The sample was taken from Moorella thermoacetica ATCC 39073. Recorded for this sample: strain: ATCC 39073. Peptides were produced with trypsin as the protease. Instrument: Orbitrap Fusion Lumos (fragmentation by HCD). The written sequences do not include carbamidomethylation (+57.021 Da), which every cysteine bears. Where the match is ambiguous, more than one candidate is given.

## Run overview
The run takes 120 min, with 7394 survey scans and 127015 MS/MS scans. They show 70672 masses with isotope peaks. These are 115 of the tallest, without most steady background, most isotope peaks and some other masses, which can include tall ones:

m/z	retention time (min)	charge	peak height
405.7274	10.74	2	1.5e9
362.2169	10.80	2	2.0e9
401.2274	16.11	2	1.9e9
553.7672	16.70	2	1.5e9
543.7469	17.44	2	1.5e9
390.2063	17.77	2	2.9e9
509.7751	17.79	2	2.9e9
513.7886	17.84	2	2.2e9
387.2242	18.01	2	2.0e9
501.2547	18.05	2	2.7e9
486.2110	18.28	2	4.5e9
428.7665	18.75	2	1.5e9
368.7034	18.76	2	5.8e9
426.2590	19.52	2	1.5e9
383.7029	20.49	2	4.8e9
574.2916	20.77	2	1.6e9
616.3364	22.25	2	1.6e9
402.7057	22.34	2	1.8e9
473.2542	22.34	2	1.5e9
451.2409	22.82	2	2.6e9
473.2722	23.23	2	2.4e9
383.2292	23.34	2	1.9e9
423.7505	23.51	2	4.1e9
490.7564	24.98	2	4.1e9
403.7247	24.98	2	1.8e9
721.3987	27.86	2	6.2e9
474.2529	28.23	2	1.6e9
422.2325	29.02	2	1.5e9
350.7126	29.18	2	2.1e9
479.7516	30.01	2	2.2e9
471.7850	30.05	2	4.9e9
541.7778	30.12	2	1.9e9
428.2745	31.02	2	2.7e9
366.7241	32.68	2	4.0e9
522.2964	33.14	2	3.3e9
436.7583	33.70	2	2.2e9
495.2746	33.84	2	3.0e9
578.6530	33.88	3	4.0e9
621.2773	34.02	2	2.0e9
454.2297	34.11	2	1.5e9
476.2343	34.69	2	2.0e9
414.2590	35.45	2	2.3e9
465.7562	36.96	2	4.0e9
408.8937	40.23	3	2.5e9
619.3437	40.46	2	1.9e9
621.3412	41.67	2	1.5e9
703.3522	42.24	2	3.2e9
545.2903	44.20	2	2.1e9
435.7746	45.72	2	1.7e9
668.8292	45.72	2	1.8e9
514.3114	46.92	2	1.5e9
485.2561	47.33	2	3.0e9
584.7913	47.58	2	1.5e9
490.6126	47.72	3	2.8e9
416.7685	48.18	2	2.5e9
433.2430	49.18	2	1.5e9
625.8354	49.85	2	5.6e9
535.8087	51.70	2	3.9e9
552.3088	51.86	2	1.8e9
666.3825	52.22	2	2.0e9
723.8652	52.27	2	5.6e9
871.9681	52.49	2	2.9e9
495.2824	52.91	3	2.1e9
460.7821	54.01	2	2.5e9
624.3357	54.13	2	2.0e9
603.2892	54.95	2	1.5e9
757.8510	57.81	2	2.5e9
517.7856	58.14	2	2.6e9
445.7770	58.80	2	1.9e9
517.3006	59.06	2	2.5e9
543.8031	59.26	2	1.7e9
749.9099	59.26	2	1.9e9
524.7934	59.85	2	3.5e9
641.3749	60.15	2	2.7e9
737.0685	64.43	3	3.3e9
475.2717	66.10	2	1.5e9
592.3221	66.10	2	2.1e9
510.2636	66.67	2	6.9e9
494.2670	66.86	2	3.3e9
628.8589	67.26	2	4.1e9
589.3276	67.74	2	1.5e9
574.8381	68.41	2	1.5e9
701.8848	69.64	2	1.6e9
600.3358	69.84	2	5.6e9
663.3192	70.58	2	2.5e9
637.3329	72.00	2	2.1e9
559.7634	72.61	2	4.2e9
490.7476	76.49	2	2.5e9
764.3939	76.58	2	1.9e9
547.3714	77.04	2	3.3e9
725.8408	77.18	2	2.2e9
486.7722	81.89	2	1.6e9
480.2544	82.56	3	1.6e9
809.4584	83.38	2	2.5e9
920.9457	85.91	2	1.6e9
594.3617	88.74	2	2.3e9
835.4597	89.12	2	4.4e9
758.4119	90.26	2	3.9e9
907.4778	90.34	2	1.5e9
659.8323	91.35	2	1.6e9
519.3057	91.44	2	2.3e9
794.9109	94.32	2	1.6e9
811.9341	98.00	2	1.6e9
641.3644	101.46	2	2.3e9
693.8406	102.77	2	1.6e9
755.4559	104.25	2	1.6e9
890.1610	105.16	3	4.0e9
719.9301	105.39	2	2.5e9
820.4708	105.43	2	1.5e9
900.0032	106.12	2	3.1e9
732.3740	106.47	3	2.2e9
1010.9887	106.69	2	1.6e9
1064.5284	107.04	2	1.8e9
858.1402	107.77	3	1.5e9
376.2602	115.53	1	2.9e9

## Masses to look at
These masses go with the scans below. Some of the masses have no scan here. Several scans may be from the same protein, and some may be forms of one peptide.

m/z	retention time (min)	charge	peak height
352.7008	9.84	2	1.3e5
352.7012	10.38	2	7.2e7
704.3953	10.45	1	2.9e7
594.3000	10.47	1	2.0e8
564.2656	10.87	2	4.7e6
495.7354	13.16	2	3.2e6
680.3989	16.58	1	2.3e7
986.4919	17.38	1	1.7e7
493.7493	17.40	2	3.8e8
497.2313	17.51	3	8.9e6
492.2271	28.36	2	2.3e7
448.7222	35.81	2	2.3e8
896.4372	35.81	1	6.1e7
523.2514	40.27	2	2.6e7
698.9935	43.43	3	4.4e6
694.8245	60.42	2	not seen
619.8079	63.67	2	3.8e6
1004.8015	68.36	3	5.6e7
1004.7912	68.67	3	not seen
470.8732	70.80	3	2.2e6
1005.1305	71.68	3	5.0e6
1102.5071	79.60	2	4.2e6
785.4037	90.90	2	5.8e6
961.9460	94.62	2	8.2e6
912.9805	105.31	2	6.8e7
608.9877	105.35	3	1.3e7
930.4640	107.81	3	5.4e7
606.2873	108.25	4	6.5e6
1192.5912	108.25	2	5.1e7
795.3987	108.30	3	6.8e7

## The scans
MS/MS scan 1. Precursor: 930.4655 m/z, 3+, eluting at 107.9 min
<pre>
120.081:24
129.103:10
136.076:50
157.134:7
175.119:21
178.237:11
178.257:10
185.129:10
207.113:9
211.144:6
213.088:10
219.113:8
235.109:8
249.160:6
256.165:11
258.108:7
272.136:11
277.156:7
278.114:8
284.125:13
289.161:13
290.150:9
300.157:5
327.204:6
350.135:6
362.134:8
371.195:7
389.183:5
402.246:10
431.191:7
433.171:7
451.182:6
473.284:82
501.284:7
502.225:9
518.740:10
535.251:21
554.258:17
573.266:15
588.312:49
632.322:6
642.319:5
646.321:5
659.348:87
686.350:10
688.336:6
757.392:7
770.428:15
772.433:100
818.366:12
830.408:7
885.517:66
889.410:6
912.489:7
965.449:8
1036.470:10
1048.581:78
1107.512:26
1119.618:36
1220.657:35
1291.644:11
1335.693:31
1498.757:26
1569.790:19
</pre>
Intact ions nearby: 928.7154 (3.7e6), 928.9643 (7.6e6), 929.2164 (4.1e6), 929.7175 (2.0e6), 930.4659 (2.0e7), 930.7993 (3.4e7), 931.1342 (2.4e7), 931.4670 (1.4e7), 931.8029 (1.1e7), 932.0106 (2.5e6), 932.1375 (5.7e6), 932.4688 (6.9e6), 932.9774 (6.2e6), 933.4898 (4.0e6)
Shortlist:
#1 YNKEPDAFAALAYDTAYLLADAINR (confidence 0.99)
From: Amino acid/amide ABC transporter substrate-binding protein, HAAT family (Moth_2502, Q2RFK5)
Assignments:
- 772.433: y7
- 659.348: y6
- 473.284: y4
- 1048.581: y9
- 885.517: y8
- 136.076: Y immonium
- 588.312: y5
- 1119.618: y10
- 1220.657: y11
- 1335.693: y12
- 1107.512: b10
- 1498.757: y13
- 120.081: F immonium
- 535.251: b4
- 175.119: y1
- 1569.790: y14
- 554.258: b10^2+
- 573.266: internal PDAFAA
- 284.125: internal PDA
- 289.161: y2
- 818.366: b7
- 256.165: internal AAL
- 272.136: y2-17
- 1291.644: b12
- 402.246: y3
- 213.088: internal PD
- 518.740: b9^2+
- 185.129: internal AL
- 1036.470: b9
- 207.113: internal AY-28
- 290.150: internal AFA
- 235.109: internal AY
- 219.113: internal AF
- 278.114: b2
- 157.134: internal AL-28
- 277.156: internal YL
- 431.191: internal PDAF
- 371.195: internal LADA
- 258.108: internal ADA
- 451.182: internal AYDT
- 350.135: internal AYD
- 249.160: internal YL-28
- 327.204: internal AALA
- 642.319: y6-17
- 389.183: b3-17
- 300.157: internal LAD
- 646.321: b12^2+

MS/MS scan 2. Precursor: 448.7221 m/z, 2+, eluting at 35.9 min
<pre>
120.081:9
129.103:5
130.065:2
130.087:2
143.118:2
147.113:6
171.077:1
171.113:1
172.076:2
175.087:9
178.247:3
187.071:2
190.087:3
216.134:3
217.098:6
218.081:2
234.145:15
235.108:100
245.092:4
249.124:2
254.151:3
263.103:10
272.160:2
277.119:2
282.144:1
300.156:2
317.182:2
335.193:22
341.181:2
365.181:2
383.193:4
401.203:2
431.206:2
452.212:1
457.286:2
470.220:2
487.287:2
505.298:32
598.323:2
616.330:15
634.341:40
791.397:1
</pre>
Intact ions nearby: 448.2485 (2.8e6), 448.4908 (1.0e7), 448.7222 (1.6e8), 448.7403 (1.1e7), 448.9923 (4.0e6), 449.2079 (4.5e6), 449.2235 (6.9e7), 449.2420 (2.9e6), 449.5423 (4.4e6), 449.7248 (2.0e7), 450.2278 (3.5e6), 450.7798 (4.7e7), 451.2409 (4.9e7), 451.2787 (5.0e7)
Shortlist:
#1 DFEGITSK (confidence 0.99)
From: Amino acid/amide ABC transporter substrate-binding protein, HAAT family (Moth_2502, Q2RFK5)
Assignments:
- 235.108: a2
- 634.341: y6
- 505.298: y5
- 335.193: y3
- 234.145: y2
- 616.330: y6-18
- 263.103: b2
- 120.081: F immonium
- 147.113: y1
- 129.103: y1-18
- 245.092: b2-18
- 216.134: y2-18
- 254.151: internal GIT-18
- 272.160: internal GIT
- 249.124: internal FE-28
- 143.118: internal GI-28
- 300.156: internal EGI
- 130.087: y1-17
- 401.203: internal EGIT
- 277.119: internal FE
- 317.182: y3-18
- 487.287: y5-18
- 187.071: internal EG
- 171.113: internal GI
- 282.144: internal EGI-18

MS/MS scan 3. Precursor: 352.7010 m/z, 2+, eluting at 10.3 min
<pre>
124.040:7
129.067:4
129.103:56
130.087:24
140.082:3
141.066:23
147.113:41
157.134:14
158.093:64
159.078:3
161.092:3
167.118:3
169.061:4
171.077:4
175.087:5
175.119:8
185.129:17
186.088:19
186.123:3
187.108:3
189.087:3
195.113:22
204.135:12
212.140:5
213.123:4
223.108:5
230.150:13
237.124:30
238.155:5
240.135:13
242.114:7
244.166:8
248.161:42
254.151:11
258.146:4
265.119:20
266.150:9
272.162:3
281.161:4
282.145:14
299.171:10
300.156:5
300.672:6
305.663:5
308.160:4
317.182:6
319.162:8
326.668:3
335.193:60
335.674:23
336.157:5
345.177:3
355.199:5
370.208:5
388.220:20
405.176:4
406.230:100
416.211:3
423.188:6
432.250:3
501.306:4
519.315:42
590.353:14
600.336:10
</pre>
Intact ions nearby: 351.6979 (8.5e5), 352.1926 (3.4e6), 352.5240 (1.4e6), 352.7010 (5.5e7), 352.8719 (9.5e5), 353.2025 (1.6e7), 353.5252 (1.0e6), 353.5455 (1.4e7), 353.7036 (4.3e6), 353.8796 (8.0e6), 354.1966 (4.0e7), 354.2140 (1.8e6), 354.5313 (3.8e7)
Shortlist:
#1 NALASTK (confidence 0.99)
From: Amino acid/amide ABC transporter substrate-binding protein, HAAT family (Moth_2502, Q2RFK5)
Assignments:
- 406.230: y4
- 158.093: a2
- 335.193: y3
- 129.103: y1-18
- 519.315: y5
- 248.161: y2
- 147.113: y1
- 130.087: y1-17
- 141.066: internal AS-18
- 388.220: y4-18
- 186.088: b2
- 185.129: internal AL
- 282.145: b3-17
- 590.353: y6
- 157.134: internal AL-28
- 230.150: y2-18
- 254.151: internal LAS-18
- 299.171: b3
- 317.182: y3-18
- 370.208: b4
- 171.077: internal ST-18
- 501.306: y5-18
- 281.161: b3-18
- 169.061: b2-17
- 272.162: internal LAS
- 189.087: internal ST
- 159.078: internal AS
- 161.092: internal ST-28

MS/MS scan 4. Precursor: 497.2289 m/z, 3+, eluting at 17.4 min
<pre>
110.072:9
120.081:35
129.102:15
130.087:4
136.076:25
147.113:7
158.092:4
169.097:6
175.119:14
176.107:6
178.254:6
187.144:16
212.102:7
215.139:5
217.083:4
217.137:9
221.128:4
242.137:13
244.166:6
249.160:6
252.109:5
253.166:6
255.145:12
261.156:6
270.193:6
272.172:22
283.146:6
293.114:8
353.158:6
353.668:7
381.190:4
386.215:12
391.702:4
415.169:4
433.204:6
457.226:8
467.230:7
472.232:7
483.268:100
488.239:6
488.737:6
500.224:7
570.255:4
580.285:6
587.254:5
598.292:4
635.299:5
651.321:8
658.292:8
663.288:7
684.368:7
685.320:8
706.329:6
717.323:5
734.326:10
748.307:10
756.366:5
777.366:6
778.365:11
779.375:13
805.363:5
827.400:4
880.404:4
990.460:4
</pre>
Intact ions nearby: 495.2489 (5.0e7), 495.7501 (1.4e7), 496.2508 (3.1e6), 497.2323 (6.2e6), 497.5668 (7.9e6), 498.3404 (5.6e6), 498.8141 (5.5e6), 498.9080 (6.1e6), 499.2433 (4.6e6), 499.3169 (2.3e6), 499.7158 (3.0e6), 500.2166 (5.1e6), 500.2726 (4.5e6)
Shortlist:
#1 FTNHYAASDPNPR (confidence 0.90)
From: Amino acid/amide ABC transporter substrate-binding protein, HAAT family (Moth_2502, Q2RFK5)
Assignments:
- 483.268: y4
- 120.081: F immonium
- 136.076: Y immonium
- 272.172: y2
- 175.119: y1
- 242.137: y4^2+
- 255.145: y2-17
- 386.215: y3
- 734.326: b6
- 110.072: H immonium
- 658.292: b12^2+
- 685.320: y6
- 500.224: b4
- 212.102: internal PN
- 663.288: b5
- 472.232: a4
- 777.366: a7
- 353.158: internal TNH
- 706.329: a6
- 580.285: y5-18
- 252.109: internal NH
- 756.366: y7
- 805.363: b7
- 221.128: a2
- 827.400: y8
- 158.092: y1-17
- 415.169: internal NHY
- 598.292: y5
- 990.460: y9

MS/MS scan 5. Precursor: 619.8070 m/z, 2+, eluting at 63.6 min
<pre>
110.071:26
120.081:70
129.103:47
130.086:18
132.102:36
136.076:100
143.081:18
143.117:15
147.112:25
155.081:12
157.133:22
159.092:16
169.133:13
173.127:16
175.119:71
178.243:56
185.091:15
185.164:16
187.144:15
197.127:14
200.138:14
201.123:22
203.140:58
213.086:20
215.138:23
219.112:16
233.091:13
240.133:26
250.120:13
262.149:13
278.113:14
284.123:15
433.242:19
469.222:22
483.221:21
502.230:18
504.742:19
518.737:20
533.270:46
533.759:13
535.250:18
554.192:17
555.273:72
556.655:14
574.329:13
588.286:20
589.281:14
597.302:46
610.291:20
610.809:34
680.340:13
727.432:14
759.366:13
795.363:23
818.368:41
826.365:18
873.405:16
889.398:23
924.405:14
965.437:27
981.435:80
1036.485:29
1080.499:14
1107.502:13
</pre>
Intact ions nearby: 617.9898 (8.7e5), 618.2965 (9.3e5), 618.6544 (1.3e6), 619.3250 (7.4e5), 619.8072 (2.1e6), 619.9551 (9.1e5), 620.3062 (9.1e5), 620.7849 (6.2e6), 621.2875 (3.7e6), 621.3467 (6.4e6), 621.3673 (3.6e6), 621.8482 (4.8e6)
Against scan 1, this peptide measures about 1550.78 Da lighter. Shared peaks include that scan's b2, b4, b7, b9, b9^2+ and b10.
Shortlist:
#1 YNKEPDAFAAL (confidence 0.99)
From: Amino acid/amide ABC transporter substrate-binding protein, HAAT family (Moth_2502, Q2RFK5)
Assignments:
- 136.076: Y immonium
- 120.081: F immonium
- 203.140: y2
- 818.368: b7
- 132.102: y1
- 610.809: p-18^2+
- 1036.485: b9
- 965.437: b8
- 483.221: b8^2+
- 518.737: b9^2+
- 535.250: b4
- 502.230: internal PDAFA
- 284.123: internal PDA
- 278.113: b2
- 250.120: a2
- 1107.502: b10

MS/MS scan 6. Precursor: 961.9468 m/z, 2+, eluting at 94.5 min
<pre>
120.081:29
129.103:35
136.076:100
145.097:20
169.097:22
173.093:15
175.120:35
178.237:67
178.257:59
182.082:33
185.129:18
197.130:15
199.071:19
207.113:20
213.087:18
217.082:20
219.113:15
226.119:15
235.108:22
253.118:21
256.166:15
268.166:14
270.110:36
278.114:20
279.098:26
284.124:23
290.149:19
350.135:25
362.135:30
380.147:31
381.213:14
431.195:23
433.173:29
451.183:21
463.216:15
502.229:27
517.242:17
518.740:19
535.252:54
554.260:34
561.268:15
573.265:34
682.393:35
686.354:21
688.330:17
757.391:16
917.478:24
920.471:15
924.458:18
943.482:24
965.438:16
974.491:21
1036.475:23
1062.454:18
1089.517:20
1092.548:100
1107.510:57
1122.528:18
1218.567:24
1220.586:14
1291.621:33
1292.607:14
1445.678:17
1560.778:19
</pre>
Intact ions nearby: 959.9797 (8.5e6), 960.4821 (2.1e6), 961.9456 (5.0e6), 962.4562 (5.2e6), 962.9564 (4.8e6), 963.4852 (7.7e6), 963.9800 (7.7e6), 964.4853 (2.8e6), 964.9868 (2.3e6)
Against scan 5, the neutral mass is about 684.28 Da heavier. Shared peaks include scan 5's b2, b4, b8, b9, b9^2+ and b10.
Shortlist:
#1 YNKEPDAFAALAYDTAY (confidence 0.99)
From: Amino acid/amide ABC transporter substrate-binding protein, HAAT family (Moth_2502, Q2RFK5)
Assignments:
- 136.076: Y immonium
- 1107.510: b10
- 535.252: b4
- 573.265: internal PDAFAA
- 554.260: b10^2+
- 1291.621: b12
- 182.082: y1
- 380.147: internal YDT
- 362.135: internal YDT-18
- 120.081: F immonium
- 502.229: internal PDAFA
- 350.135: internal AYD
- 284.124: internal PDA
- 1036.475: b9
- 431.195: internal PDAF
- 235.108: y2-18
- 253.118: y2
- 451.183: y4-18
- 278.114: b2
- 518.740: b9^2+
- 290.149: internal AFA
- 517.242: b4-18
- 965.438: b8
- 256.166: internal AAL
- 463.216: internal LAYD
- 1220.586: b11

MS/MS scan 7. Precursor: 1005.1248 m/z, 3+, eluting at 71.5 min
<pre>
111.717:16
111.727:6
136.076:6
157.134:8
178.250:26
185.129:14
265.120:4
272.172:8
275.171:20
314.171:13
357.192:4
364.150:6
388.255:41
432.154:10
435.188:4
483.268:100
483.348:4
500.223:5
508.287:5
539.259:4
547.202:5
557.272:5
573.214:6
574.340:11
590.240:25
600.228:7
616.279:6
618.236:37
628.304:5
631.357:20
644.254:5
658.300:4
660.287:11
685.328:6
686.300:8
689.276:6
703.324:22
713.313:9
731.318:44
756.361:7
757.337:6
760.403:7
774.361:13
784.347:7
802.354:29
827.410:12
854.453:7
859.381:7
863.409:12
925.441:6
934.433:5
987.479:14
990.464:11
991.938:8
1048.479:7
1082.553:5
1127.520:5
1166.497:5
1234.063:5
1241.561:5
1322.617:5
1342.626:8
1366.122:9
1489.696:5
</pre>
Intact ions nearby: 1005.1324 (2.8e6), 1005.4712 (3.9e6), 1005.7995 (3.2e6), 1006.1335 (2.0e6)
Compared with scan 4, the neutral mass is about 1523.69 Da heavier. Recurring here: scan 4's y2, y4, y6, y7, y8 and y9.
Shortlist:
#1 LAEYAGGAANLN[Deamidated]NTYFTNHYAASDPNPR (confidence 0.70)
#2 LAEYAGGAANLNN[Deamidated]TYFTNHYAASDPNPR (confidence 0.25)
From: Amino acid/amide ABC transporter substrate-binding protein, HAAT family (Moth_2502, Q2RFK5)
Assignments (best match):
- 483.268: y4
- 185.129: b2
- 314.171: b3
- 827.410: y8
- 990.464: y9
- 1342.626: y12
- 991.938: y17^2+
- 272.172: y2
- 157.134: a2
- 756.361: y7
- 1048.479: y18^2+
- 685.328: y6
- 364.150: internal AEY
- 136.076: Y immonium
- 934.433: y16^2+
- 1489.696: y13
- 1127.520: y10
- 1241.561: y11
- 500.223: internal FTNH
- 435.188: internal AEYA

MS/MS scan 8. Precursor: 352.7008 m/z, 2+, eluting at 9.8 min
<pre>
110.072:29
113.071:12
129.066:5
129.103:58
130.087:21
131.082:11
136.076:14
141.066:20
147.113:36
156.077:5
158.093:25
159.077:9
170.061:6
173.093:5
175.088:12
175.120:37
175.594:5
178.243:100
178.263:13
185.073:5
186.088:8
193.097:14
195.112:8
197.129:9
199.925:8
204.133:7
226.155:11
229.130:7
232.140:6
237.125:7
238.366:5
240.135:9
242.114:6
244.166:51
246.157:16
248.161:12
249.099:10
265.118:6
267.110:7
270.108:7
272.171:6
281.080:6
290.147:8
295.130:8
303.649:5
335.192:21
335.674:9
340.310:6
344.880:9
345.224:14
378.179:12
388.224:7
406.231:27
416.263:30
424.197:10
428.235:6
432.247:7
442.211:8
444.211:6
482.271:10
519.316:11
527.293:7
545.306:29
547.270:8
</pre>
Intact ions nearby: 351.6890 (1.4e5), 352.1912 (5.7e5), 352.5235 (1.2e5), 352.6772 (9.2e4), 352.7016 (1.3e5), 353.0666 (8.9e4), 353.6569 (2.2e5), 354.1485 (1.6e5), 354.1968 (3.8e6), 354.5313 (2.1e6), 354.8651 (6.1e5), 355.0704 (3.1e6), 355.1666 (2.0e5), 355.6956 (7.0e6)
Same precursor as scan 3 and at about the same time. Recurring here: scan 3's b2, y1, y2, y3, y4 and y5.
Shortlist:
#1 NALASTK (confidence 0.99)
From: Amino acid/amide ABC transporter substrate-binding protein, HAAT family (Moth_2502, Q2RFK5)
Assignments:
- 129.103: y1-18
- 147.113: y1
- 406.231: y4
- 158.093: a2
- 335.192: y3
- 130.087: y1-17
- 248.161: y2
- 519.316: y5
- 186.088: b2
- 388.224: y4-18

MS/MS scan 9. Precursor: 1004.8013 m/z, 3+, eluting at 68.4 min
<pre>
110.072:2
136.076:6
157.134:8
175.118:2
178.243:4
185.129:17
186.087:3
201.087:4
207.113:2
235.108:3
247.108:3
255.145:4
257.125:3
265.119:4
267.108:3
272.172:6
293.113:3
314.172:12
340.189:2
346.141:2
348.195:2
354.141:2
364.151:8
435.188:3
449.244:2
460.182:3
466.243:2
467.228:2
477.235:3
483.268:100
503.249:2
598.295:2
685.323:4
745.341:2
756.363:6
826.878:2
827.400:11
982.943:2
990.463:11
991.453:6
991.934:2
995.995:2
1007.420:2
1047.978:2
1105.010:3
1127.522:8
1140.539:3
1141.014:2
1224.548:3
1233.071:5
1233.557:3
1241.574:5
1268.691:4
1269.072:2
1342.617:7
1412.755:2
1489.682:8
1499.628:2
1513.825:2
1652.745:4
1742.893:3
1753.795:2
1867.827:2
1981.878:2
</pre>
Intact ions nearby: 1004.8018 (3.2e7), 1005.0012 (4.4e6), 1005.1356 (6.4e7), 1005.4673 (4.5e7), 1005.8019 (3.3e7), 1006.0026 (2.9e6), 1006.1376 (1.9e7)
Relative to scan 4, this peptide measures about 1522.72 Da heavier. Shared peaks include scan 4's y1, y2, y4, y5, y6, y7, y8 and y9.
Shortlist:
#1 LAEYAGGAANLNNTYFTNHYAASDPNPR (confidence 0.99)
From: Amino acid/amide ABC transporter substrate-binding protein, HAAT family (Moth_2502, Q2RFK5)
Assignments:
- 483.268: y4
- 185.129: b2
- 314.172: b3
- 990.463: y9
- 827.400: y8
- 364.151: internal AEY
- 157.134: a2
- 1127.522: y10
- 1489.682: y13
- 1342.617: y12
- 756.363: y7
- 991.453: y17^2+
- 136.076: Y immonium
- 272.172: y2
- 1233.071: y23^2+
- 1241.574: y11
- 201.087: internal AE
- 255.145: y2-17
- 265.119: internal TY
- 685.323: y6
- 1652.745: y14
- 1224.548: y11-17
- 257.125: internal AAN
- 247.108: internal TY-18
- 435.188: internal AEYA
- 186.087: internal AN
- 1105.010: y19^2+
- 293.113: internal EY
- 235.108: internal YA
- 1140.539: y20^2+
- 477.235: b4
- 1047.978: y18^2+
- 449.244: a4
- 1753.795: y15
- 466.243: y4-17
- 110.072: H immonium
- 598.295: y5
- 1981.878: y17
- 346.141: internal AEY-18
- 207.113: internal YA-28
- 1867.827: y16
- 175.118: y1
- 826.878: y14^2+
- 745.341: y13^2+

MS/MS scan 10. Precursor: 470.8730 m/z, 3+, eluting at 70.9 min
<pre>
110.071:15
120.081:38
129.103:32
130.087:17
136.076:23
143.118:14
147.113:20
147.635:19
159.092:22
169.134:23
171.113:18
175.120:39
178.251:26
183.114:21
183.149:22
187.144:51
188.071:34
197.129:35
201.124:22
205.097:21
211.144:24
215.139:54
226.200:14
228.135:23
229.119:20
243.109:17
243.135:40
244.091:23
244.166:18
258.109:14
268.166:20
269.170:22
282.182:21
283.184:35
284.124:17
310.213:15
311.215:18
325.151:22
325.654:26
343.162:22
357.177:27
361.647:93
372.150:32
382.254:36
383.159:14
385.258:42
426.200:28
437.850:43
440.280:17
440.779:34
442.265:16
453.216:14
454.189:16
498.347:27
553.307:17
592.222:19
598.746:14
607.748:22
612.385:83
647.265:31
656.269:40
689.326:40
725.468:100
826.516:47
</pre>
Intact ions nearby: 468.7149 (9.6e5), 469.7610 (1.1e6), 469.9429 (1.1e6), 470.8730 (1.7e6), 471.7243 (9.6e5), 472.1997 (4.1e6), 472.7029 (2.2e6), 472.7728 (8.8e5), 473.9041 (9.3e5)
Shortlist:
#1 VPMLGADGWDSPK with a calcium ion in place of two protons (+37.947 Da) (unlocalised) (confidence 0.40)
From: Amino acid/amide ABC transporter substrate-binding protein, HAAT family (Moth_2502, Q2RFK5), if the peptide is right
Assignments:
- 437.850: y12^3+
- 656.269: y12^2+
- 689.326: y6
- 197.129: b2
- 129.103: y1-18
- 647.265: y12-18^2+
- 169.134: a2
- 607.748: y11^2+
- 159.092: W immonium
- 147.113: y1
- 244.166: y2
- 130.087: y1-17
- 598.746: y11-18^2+

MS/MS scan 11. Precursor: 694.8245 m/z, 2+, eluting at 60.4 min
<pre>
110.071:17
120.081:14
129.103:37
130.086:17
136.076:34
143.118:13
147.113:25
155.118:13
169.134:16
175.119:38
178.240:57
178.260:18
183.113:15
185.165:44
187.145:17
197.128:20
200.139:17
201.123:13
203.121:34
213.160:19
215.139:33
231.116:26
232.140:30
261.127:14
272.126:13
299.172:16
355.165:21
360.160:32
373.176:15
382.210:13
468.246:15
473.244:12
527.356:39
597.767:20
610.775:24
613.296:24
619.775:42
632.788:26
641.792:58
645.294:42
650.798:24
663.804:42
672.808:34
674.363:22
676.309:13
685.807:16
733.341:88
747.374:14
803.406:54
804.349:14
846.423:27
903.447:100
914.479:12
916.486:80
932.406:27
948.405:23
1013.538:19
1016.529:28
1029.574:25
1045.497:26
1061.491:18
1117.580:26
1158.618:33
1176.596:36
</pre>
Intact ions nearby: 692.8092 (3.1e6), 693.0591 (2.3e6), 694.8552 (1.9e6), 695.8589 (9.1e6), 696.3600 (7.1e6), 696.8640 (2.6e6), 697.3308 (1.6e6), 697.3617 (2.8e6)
Shortlist:
#1 VPM[Oxidation]LGADGWDSPK (confidence 0.90)
From: Amino acid/amide ABC transporter substrate-binding protein, HAAT family (Moth_2502, Q2RFK5)
Assignments:
- 645.294: y12^2+
- 129.103: y1-18
- 932.406: y9
- 1045.497: y10
- 147.113: y1
- 613.296: y12-64^2+
- 197.128: b2
- 130.086: y1-17
- 169.134: a2
- 804.349: y7

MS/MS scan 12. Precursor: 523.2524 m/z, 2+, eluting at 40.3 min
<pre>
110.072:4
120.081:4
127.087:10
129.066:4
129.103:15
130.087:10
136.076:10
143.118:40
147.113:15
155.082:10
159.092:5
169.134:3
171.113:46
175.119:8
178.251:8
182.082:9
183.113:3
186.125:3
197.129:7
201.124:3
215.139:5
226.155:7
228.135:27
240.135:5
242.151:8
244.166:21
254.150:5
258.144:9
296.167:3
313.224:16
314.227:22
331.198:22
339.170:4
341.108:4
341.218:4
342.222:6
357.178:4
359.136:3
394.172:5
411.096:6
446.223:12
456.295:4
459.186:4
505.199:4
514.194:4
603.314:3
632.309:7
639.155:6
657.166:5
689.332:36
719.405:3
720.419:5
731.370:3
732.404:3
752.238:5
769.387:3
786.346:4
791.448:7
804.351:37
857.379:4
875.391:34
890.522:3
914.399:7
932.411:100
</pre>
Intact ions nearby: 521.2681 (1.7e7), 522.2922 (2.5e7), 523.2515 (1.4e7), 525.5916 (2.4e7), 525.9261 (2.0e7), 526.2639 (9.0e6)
Against scan 11, the neutral mass is about 343.14 Da lighter. Recurring here: that scan's y1, y7 and y9.
Shortlist:
#1 LGADGWDSPK (confidence 0.99)
From: Amino acid/amide ABC transporter substrate-binding protein, HAAT family (Moth_2502, Q2RFK5)
Assignments:
- 932.411: y9
- 171.113: b2
- 143.118: a2
- 804.351: y7
- 689.332: y6
- 875.391: y8
- 331.198: y3
- 244.166: y2
- 129.103: y1-18
- 147.113: y1
- 446.223: y4
- 130.087: y1-17
- 242.151: b3
- 226.155: y2-18
- 632.309: y5
- 914.399: y9-18
- 159.092: W immonium
- 357.178: b4
- 129.066: internal GA
- 339.170: b4-18
- 857.379: y8-18
- 786.346: y7-18
- 359.136: internal DGW

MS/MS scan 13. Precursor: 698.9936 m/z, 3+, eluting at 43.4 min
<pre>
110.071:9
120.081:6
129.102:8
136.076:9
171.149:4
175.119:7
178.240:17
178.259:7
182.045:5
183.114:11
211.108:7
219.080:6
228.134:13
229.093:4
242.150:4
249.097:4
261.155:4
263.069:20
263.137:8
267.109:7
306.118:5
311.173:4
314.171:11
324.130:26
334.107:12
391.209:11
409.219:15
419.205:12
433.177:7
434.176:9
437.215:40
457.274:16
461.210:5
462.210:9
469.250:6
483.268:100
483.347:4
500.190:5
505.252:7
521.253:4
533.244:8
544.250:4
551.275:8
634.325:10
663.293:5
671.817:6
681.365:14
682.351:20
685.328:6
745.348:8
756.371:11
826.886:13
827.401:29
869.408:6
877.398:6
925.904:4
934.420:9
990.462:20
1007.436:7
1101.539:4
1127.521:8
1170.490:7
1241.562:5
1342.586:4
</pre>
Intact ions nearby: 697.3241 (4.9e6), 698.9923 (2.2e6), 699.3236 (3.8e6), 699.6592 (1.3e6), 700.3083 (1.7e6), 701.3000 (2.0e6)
Relative to scan 4, the neutral mass is about 605.29 Da heavier. Shared peaks include scan 4's y1, y4, y6, y7, y8 and y9.
Shortlist:
#1 LNNTYFTNHYAASDPNPR (confidence 0.99)
From: Amino acid/amide ABC transporter substrate-binding protein, HAAT family (Moth_2502, Q2RFK5)
Assignments:
- 483.268: y4
- 827.401: y8
- 990.462: y9
- 228.134: b2
- 826.886: y14^2+
- 756.371: y7
- 136.076: Y immonium
- 934.420: y16^2+
- 110.071: H immonium
- 1127.521: y10
- 745.348: y13^2+
- 211.108: b2-17
- 175.119: y1
- 671.817: y12^2+
- 120.081: F immonium
- 877.398: y15^2+
- 685.328: y6
- 663.293: y12-17^2+
- 1241.562: y11
- 925.904: y16-17^2+
- 229.093: internal NN
- 544.250: b9-18^2+

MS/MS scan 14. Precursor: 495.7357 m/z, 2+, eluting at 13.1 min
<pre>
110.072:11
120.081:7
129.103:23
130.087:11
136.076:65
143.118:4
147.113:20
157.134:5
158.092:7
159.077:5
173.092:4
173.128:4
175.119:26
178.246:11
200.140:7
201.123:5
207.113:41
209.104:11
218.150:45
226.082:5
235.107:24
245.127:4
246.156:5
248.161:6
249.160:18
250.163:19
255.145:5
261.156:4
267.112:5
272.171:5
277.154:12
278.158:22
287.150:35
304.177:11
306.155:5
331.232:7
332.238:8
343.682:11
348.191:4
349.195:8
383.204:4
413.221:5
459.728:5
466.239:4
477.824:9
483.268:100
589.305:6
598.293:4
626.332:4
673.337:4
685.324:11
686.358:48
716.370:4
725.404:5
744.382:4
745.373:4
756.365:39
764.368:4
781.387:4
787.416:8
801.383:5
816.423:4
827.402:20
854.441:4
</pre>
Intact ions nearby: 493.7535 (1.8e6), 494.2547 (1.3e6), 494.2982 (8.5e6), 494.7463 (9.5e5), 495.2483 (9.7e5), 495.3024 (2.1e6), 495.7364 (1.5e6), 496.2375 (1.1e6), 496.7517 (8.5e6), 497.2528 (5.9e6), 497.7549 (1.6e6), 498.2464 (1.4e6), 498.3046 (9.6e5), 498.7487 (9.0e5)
Compared with scan 4, the neutral mass is about 499.21 Da lighter. Shared peaks include scan 4's y1, y2, y4, y5, y6, y7 and y8.
Shortlist:
#1 YAASDPNPR (confidence 0.99)
From: Amino acid/amide ABC transporter substrate-binding protein, HAAT family (Moth_2502, Q2RFK5)
Assignments:
- 483.268: y4
- 136.076: Y immonium
- 207.113: a2
- 756.365: y7
- 175.119: y1
- 235.107: b2
- 827.402: y8
- 685.324: y6
- 158.092: y1-17
- 272.171: y2
- 255.145: y2-17
- 159.077: internal AS
- 466.239: y4-17
- 598.293: y5

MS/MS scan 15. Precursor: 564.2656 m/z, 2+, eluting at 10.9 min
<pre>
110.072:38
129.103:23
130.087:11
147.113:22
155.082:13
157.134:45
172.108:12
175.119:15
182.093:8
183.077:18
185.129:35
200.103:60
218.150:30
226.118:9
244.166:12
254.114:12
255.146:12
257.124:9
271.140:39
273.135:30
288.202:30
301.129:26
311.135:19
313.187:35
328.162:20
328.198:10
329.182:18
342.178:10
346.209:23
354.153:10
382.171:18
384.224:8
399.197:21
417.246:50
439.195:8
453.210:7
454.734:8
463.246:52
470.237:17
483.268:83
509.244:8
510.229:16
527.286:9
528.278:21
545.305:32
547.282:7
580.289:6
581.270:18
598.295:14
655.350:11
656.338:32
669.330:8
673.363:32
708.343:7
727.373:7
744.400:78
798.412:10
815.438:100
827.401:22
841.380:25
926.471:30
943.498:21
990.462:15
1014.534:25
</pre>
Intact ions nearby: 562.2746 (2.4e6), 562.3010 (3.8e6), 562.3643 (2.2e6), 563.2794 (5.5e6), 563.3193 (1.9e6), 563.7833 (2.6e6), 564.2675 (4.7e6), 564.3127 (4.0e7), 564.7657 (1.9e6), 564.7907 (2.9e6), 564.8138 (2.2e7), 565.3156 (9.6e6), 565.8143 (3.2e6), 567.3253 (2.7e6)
Compared with scan 14, the neutral mass is about 137.06 Da heavier. Recurring here: scan 14's y1, y4, y5 and y8.
Shortlist:
#1 HYAASDPNPR (confidence 0.98)
From: Amino acid/amide ABC transporter substrate-binding protein, HAAT family (Moth_2502, Q2RFK5)
Assignments:
- 483.268: y4
- 110.072: H immonium
- 273.135: a2
- 301.129: b2
- 827.401: y8
- 581.270: y5-17
- 175.119: y1
- 990.462: y9
- 598.295: y5
- 255.146: y2-17
- 354.153: b3-18
- 580.289: y5-18

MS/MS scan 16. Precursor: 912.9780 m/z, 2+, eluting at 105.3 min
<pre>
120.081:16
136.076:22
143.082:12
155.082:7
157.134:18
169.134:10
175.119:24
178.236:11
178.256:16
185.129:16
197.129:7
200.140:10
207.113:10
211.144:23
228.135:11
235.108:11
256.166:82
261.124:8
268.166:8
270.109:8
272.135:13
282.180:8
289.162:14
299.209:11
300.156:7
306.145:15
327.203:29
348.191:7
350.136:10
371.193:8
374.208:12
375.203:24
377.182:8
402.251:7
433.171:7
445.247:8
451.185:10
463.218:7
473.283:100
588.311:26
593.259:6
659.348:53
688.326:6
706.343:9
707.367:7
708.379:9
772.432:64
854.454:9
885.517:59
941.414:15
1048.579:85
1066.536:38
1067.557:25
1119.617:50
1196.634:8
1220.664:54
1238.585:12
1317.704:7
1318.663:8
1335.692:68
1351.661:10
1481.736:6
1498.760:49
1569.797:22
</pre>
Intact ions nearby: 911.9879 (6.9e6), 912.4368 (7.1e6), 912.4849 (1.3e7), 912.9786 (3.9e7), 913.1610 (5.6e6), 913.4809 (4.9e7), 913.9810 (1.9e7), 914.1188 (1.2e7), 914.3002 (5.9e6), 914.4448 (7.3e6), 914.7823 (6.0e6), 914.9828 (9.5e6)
Relative to scan 1, this peptide measures about 964.43 Da lighter. Shared peaks include that scan's y7, y8, y9, y10, y11, y12, y13 and y14. Moved by the same mass: scan 1's b10 to 143.082 (b2 here), b12 to 327.203 (b4 here).
Shortlist:
#1 AALAYDTAYLLADAINR (confidence 0.99)
From: Amino acid/amide ABC transporter substrate-binding protein, HAAT family (Moth_2502, Q2RFK5)
Assignments:
- 473.283: y4
- 1048.579: y9
- 256.166: b3
- 1335.692: y12
- 772.432: y7
- 885.517: y8
- 1220.664: y11
- 659.348: y6
- 1119.617: y10
- 1498.760: y13
- 327.203: b4
- 588.311: y5
- 175.119: y1
- 136.076: Y immonium
- 1569.797: y14
- 157.134: internal AL-28
- 185.129: internal AL
- 289.162: y2
- 272.135: y2-17
- 143.082: b2
- 235.108: internal AY
- 228.135: internal IN
- 299.209: a4
- 200.140: internal IN-28
- 207.113: internal AY-28
- 350.136: internal AYD
- 451.185: internal AYDT
- 706.343: b7
- 371.193: internal LADA
- 1318.663: y12-17
- 348.191: internal LAY
- 300.156: internal LAD
- 463.218: internal LAYD
- 402.251: y3
- 688.326: b7-18
- 1481.736: y13-17

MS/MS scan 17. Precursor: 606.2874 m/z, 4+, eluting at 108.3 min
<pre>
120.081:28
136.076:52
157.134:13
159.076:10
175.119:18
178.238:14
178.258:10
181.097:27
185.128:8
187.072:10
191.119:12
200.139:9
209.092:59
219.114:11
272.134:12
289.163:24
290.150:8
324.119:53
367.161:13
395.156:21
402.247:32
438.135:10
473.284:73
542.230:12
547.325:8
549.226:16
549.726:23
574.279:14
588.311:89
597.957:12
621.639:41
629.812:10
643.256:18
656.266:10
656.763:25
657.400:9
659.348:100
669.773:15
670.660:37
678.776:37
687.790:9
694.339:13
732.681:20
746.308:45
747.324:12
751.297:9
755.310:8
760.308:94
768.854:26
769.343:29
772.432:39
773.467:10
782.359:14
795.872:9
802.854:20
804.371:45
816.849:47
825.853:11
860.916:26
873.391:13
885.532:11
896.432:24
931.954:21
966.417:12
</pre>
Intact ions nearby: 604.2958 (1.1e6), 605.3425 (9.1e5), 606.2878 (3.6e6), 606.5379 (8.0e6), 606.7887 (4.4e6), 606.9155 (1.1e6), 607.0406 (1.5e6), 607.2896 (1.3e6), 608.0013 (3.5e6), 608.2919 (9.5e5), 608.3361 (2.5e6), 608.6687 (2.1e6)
Compared with scan 1, this peptide measures about 367.25 Da lighter. The peaks in common include scan 1's y1, y2, y3, y4, y5, y6 and y7.
Shortlist:
#1 EPDAFAALAYDTAYLLADAINR and a calcium ion in place of two protons (+37.947 Da), position not fixed by the fragments (confidence 0.90)
From: Amino acid/amide ABC transporter substrate-binding protein, HAAT family (Moth_2502, Q2RFK5)
Assignments:
- 659.348: y6
- 588.311: y5
- 473.284: y4
- 209.092: b2-18
- 324.119: b3-18
- 136.076: Y immonium
- 804.371: y14^2+
- 772.432: y7
- 402.247: y3
- 120.081: F immonium
- 860.916: y15^2+
- 768.854: y13^2+
- 896.432: y16^2+
- 289.163: y2
- 395.156: b4-18
- 931.954: y17^2+
- 175.119: y1
- 157.134: internal AL-28
- 542.230: b5-18
- 272.134: y2-17
- 191.119: internal AF-28
- 219.114: internal AF
- 187.072: internal DA
- 159.076: internal DA-28
- 290.150: internal AFA
- 185.128: internal AL

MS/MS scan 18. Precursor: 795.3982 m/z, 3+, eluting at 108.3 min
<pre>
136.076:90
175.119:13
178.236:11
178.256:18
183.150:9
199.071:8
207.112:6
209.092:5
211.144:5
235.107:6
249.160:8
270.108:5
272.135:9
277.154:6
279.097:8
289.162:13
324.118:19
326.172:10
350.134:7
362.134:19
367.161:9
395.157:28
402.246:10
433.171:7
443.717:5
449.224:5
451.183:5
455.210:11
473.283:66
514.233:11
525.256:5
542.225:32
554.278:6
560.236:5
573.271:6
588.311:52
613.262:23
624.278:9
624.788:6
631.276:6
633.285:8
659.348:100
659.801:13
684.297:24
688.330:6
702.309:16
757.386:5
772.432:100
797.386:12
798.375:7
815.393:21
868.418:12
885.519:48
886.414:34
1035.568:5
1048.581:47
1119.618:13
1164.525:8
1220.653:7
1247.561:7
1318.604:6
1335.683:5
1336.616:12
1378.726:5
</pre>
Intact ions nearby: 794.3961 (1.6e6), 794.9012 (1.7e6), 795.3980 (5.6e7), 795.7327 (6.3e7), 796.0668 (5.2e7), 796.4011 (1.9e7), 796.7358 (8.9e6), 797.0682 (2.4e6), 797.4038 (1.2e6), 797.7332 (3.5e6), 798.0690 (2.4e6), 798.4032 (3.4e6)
Relative to scan 17, the neutral mass is about 37.95 Da lighter. The peaks in common include that scan's y1, y2, y3, y4, y5, y6 and y7.
Shortlist:
#1 EPDAFAALAYDTAYLLADAINR (confidence 0.99)
From: Amino acid/amide ABC transporter substrate-binding protein, HAAT family (Moth_2502, Q2RFK5)
Assignments:
- 659.348: y6
- 772.432: y7
- 136.076: Y immonium
- 473.283: y4
- 588.311: y5
- 885.519: y8
- 1048.581: y9
- 542.225: b5-18
- 395.157: b4-18
- 684.297: b7-18
- 613.262: b6-18
- 815.393: b8
- 324.118: b3-18
- 702.309: b7
- 289.162: y2
- 175.119: y1
- 1119.618: y10
- 797.386: b8-18
- 868.418: b9-18
- 1336.616: b13
- 402.246: y3
- 272.135: y2-17
- 249.160: internal YL-28
- 279.097: internal YD
- 1164.525: b11
- 1247.561: b12-18
- 350.134: internal AYD
- 573.271: internal PDAFAA
- 1318.604: b13-18
- 235.107: internal AY
- 277.154: internal YL
- 631.276: b6
- 207.112: internal AY-28
- 1335.683: y12
- 209.092: b2-18
- 451.183: internal AYDT
- 560.236: b5

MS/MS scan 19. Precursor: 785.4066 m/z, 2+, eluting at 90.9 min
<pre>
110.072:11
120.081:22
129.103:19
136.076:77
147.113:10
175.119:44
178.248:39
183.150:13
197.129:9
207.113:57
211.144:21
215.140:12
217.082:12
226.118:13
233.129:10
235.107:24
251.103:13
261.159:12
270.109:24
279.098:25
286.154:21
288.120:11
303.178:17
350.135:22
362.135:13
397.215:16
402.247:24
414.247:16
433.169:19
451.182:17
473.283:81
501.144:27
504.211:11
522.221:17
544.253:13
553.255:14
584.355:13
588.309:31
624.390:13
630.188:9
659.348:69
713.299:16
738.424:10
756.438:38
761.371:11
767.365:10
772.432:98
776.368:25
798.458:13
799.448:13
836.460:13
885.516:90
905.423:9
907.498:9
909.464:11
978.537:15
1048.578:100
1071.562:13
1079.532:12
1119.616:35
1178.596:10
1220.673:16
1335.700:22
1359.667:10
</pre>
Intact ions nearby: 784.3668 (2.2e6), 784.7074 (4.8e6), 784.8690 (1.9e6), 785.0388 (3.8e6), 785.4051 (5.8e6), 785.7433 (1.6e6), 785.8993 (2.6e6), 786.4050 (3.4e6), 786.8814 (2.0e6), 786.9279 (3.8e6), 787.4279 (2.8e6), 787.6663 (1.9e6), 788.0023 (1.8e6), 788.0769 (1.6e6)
Relative to scan 16, this peptide measures about 255.14 Da lighter. Shared peaks include that scan's y5, y6, y7, y8, y9, y10, y11 and y12.
Shortlist:
#1 AYDTAYLLADAINR (confidence 0.90)
From: Amino acid/amide ABC transporter substrate-binding protein, HAAT family (Moth_2502, Q2RFK5)
Assignments:
- 1048.578: y9
- 772.432: y7
- 885.516: y8
- 473.283: y4
- 136.076: Y immonium
- 659.348: y6
- 207.113: a2
- 175.119: y1
- 1119.616: y10
- 588.309: y5
- 279.098: internal YD
- 270.109: internal DTA-18
- 402.247: y3
- 235.107: b2
- 350.135: b3
- 1335.700: y12
- 433.169: b4-18
- 522.221: b5
- 451.182: b4
- 1220.673: y11
- 251.103: internal YD-28
- 217.082: internal DT
- 504.211: b5-18
- 288.120: internal DTA

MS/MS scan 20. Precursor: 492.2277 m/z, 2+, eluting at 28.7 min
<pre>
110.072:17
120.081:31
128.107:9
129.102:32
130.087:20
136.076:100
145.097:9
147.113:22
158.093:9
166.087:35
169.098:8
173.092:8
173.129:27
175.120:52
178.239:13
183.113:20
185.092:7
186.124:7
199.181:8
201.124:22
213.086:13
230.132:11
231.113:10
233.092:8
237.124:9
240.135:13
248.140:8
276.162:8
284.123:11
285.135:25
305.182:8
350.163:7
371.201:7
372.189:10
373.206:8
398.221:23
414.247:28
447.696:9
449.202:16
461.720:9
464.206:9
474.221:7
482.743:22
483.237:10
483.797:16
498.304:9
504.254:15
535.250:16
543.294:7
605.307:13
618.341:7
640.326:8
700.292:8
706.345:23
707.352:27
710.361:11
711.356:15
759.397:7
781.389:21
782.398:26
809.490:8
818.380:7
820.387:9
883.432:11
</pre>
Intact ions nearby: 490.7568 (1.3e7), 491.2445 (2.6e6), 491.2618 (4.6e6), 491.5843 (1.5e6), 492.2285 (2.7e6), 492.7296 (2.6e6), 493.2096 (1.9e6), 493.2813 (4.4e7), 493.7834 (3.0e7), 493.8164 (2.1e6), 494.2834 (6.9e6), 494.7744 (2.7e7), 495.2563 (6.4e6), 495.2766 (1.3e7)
Shortlist:
#1 YNKEPDAF (confidence 0.65)
From: Amino acid/amide ABC transporter substrate-binding protein, HAAT family (Moth_2502, Q2RFK5), if the peptide is right
Assignments:
- 136.076: Y immonium
- 166.087: y1
- 120.081: F immonium
- 706.345: y6
- 535.250: b4
- 449.202: y4
- 284.123: internal PDA
- 372.189: internal NKE
- 237.124: y2
- 820.387: y7
- 818.380: b7

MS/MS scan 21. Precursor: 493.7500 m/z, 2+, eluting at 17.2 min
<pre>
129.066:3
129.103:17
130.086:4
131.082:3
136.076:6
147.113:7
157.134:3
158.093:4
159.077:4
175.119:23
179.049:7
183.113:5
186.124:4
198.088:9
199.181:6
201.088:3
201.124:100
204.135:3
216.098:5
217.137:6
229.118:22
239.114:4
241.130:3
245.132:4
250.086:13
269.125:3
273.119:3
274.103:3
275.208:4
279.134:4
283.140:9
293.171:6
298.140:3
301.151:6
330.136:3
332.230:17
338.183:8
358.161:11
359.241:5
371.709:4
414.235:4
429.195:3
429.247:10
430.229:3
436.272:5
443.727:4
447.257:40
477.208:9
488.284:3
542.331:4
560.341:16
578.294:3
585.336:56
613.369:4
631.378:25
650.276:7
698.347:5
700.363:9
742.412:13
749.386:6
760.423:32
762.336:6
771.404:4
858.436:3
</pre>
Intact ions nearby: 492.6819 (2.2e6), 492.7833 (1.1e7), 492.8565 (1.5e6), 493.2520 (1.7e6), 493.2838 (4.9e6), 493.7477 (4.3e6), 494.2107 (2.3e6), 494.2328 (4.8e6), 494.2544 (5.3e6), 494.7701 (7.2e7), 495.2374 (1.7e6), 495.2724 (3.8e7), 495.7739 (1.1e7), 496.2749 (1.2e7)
Shortlist:
#1 AGSADPEAIR (confidence 0.99)
From: Amino acid/amide ABC transporter substrate-binding protein, HAAT family (Moth_2502, Q2RFK5)
Assignments:
- 585.336: y5
- 175.119: y1
- 700.363: y6
- 198.088: b3-18
- 293.171: y5^2+
- 359.241: y3
- 216.098: b3
- 771.404: y7
- 158.093: y1-17
- 129.066: b2
- 269.125: b4-18
- 274.103: internal SAD
- 298.140: internal PEA
- 488.284: y4
- 858.436: y8

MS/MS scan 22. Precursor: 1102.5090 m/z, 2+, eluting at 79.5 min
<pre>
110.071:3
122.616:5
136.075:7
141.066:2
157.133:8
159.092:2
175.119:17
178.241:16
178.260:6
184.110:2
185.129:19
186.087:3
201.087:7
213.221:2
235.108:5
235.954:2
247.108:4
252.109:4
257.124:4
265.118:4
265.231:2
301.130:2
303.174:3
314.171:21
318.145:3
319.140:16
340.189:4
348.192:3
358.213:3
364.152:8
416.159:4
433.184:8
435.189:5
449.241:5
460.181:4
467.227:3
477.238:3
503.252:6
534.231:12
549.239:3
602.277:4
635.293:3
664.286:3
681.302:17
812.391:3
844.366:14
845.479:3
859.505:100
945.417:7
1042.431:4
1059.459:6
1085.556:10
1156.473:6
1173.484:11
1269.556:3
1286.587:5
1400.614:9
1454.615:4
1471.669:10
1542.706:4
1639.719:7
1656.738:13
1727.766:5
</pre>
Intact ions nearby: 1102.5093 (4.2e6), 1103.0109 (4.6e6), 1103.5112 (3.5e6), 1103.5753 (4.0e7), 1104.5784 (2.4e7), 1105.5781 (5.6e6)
Relative to scan 9, this peptide measures about 808.38 Da lighter. Recurring here: that scan's b2, b3 and b4. Moved by the same mass: scan 9's y10 to 319.140 (y2 here), y11 to 433.184 (y3 here), y12 to 534.231 (y4 here), y13 to 681.302 (y5 here), y14 to 844.366 (y6 here).
Shortlist:
#1 LAEYAGGAANLNNTYFTNHY (confidence 0.99)
From: Amino acid/amide ABC transporter substrate-binding protein, HAAT family (Moth_2502, Q2RFK5)
Assignments:
- 314.171: b3
- 185.129: b2
- 681.302: y5
- 319.140: y2
- 844.366: y6
- 1656.738: y15
- 534.231: y4
- 1173.484: y9
- 1471.669: y12
- 1400.614: y11
- 433.184: y3
- 364.152: internal AEY
- 157.133: a2
- 201.087: internal AE
- 945.417: y7
- 1639.719: y15-17
- 136.075: Y immonium
- 1156.473: y9-17
- 1059.459: y8
- 235.108: internal YA
- 1286.587: y10
- 435.189: internal AEYA
- 1727.766: y16
- 449.241: a4
- 257.124: internal AAN
- 252.109: internal NH
- 1454.615: y12-17
- 265.118: internal TY
- 247.108: internal TY-18
- 416.159: y3-17
- 1542.706: y13
- 1042.431: y8-17
- 664.286: y5-17
- 635.293: y10-17^2+
- 1269.556: y10-17
- 186.087: internal AN
- 477.238: b4
- 110.071: H immonium
- 301.130: y2-18

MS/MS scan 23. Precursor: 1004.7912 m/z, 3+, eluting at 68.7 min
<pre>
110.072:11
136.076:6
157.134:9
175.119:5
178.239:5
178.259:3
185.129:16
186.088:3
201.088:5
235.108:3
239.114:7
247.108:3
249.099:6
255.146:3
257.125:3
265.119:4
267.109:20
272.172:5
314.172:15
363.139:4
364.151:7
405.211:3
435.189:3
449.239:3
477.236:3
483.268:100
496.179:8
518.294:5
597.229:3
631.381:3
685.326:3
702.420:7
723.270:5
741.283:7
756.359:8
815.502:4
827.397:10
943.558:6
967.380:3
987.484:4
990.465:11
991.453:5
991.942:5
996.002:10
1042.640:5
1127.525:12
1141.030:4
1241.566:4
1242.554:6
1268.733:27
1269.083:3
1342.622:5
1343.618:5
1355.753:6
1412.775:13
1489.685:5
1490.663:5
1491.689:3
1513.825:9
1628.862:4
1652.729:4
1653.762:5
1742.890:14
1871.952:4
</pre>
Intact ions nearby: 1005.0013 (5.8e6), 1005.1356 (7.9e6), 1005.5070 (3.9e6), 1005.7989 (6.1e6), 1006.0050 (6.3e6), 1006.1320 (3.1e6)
The same precursor as scan 9 and at about the same time. The peaks in common include scan 9's y7, y8, y9, y10, y11, y12, y13 and y17^2+.
Shortlist:
#1 LAEYAGGAANLNNTYFTNHYAASDPNPR (confidence 0.90)
From: Amino acid/amide ABC transporter substrate-binding protein, HAAT family (Moth_2502, Q2RFK5)
Assignments:
- 483.268: y4
- 185.129: b2
- 314.172: b3
- 1127.525: y10
- 990.465: y9
- 110.072: H immonium
- 827.397: y8
- 157.134: a2
- 756.359: y7
- 364.151: internal AEY
- 136.076: Y immonium
- 272.172: y2
- 175.119: y1
- 991.453: y17^2+
- 1343.618: b14-17
- 1342.622: y12
- 1653.762: b16-17
- 201.088: internal AE
- 1489.685: y13
- 265.119: internal TY
- 1241.566: y11
- 247.108: internal TY-18
- 186.088: internal AN
- 685.326: y6
- 235.108: internal YA
- 255.146: y2-17
- 449.239: a4
- 435.189: internal AEYA
- 257.125: internal AAN
- 477.236: b4

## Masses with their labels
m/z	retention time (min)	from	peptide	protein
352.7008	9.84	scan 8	NALASTK	Amino acid/amide ABC transporter substrate-binding protein, HAAT family (Q2RFK5)
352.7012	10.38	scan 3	NALASTK	Amino acid/amide ABC transporter substrate-binding protein, HAAT family (Q2RFK5)
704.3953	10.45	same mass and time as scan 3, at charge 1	NALASTK	Amino acid/amide ABC transporter substrate-binding protein, HAAT family (Q2RFK5)
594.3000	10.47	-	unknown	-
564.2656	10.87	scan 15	HYAASDPNPR	Amino acid/amide ABC transporter substrate-binding protein, HAAT family (Q2RFK5)
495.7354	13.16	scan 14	YAASDPNPR	Amino acid/amide ABC transporter substrate-binding protein, HAAT family (Q2RFK5)
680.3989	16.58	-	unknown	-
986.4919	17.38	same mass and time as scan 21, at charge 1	AGSADPEAIR	Amino acid/amide ABC transporter substrate-binding protein, HAAT family (Q2RFK5)
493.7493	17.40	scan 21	AGSADPEAIR	Amino acid/amide ABC transporter substrate-binding protein, HAAT family (Q2RFK5)
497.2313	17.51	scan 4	FTNHYAASDPNPR	Amino acid/amide ABC transporter substrate-binding protein, HAAT family (Q2RFK5)
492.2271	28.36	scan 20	YNKEPDAF (uncertain)	Amino acid/amide ABC transporter substrate-binding protein, HAAT family (Q2RFK5), if the peptide is right
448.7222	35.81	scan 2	DFEGITSK	Amino acid/amide ABC transporter substrate-binding protein, HAAT family (Q2RFK5)
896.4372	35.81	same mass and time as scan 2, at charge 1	DFEGITSK	Amino acid/amide ABC transporter substrate-binding protein, HAAT family (Q2RFK5)
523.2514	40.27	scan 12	LGADGWDSPK	Amino acid/amide ABC transporter substrate-binding protein, HAAT family (Q2RFK5)
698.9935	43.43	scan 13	LNNTYFTNHYAASDPNPR	Amino acid/amide ABC transporter substrate-binding protein, HAAT family (Q2RFK5)
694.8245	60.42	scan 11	VPM[Oxidation]LGADGWDSPK	Amino acid/amide ABC transporter substrate-binding protein, HAAT family (Q2RFK5)
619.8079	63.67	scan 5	YNKEPDAFAAL	Amino acid/amide ABC transporter substrate-binding protein, HAAT family (Q2RFK5)
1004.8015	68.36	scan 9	LAEYAGGAANLNNTYFTNHYAASDPNPR	Amino acid/amide ABC transporter substrate-binding protein, HAAT family (Q2RFK5)
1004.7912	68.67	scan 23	LAEYAGGAANLNNTYFTNHYAASDPNPR	Amino acid/amide ABC transporter substrate-binding protein, HAAT family (Q2RFK5)
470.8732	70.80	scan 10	VPMLGADGWDSPK and a calcium ion in place of two protons (+37.947 Da), position not fixed by the fragments (only a guess)	Amino acid/amide ABC transporter substrate-binding protein, HAAT family (Q2RFK5), if the peptide is right
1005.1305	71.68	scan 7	LAEYAGGAANLN[Deamidated]NTYFTNHYAASDPNPR (site uncertain)	Amino acid/amide ABC transporter substrate-binding protein, HAAT family (Q2RFK5)
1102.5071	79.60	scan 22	LAEYAGGAANLNNTYFTNHY	Amino acid/amide ABC transporter substrate-binding protein, HAAT family (Q2RFK5)
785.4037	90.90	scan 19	AYDTAYLLADAINR	Amino acid/amide ABC transporter substrate-binding protein, HAAT family (Q2RFK5)
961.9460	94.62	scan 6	YNKEPDAFAALAYDTAY	Amino acid/amide ABC transporter substrate-binding protein, HAAT family (Q2RFK5)
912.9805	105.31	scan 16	AALAYDTAYLLADAINR	Amino acid/amide ABC transporter substrate-binding protein, HAAT family (Q2RFK5)
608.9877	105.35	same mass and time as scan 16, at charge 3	AALAYDTAYLLADAINR	Amino acid/amide ABC transporter substrate-binding protein, HAAT family (Q2RFK5)
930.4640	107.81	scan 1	YNKEPDAFAALAYDTAYLLADAINR	Amino acid/amide ABC transporter substrate-binding protein, HAAT family (Q2RFK5)
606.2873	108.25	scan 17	EPDAFAALAYDTAYLLADAINR with a calcium ion in place of two protons (+37.947 Da) (unlocalised)	Amino acid/amide ABC transporter substrate-binding protein, HAAT family (Q2RFK5)
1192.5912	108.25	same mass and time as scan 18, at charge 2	EPDAFAALAYDTAYLLADAINR	Amino acid/amide ABC transporter substrate-binding protein, HAAT family (Q2RFK5)
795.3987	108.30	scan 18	EPDAFAALAYDTAYLLADAINR	Amino acid/amide ABC transporter substrate-binding protein, HAAT family (Q2RFK5)

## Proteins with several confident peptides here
- Scans 1, 2, 3, 4, 5, 6, 7, 8, 9, 11, 12, 13, 14, 15, 16, 17, 18, 19, 21, 22 and 23: 17 peptides of Amino acid/amide ABC transporter substrate-binding protein, HAAT family (Moth_2502, Q2RFK5). These scans cover residues 267-307 and 319-368 of its 399 residues. Scans 10 and 20 may belong here too.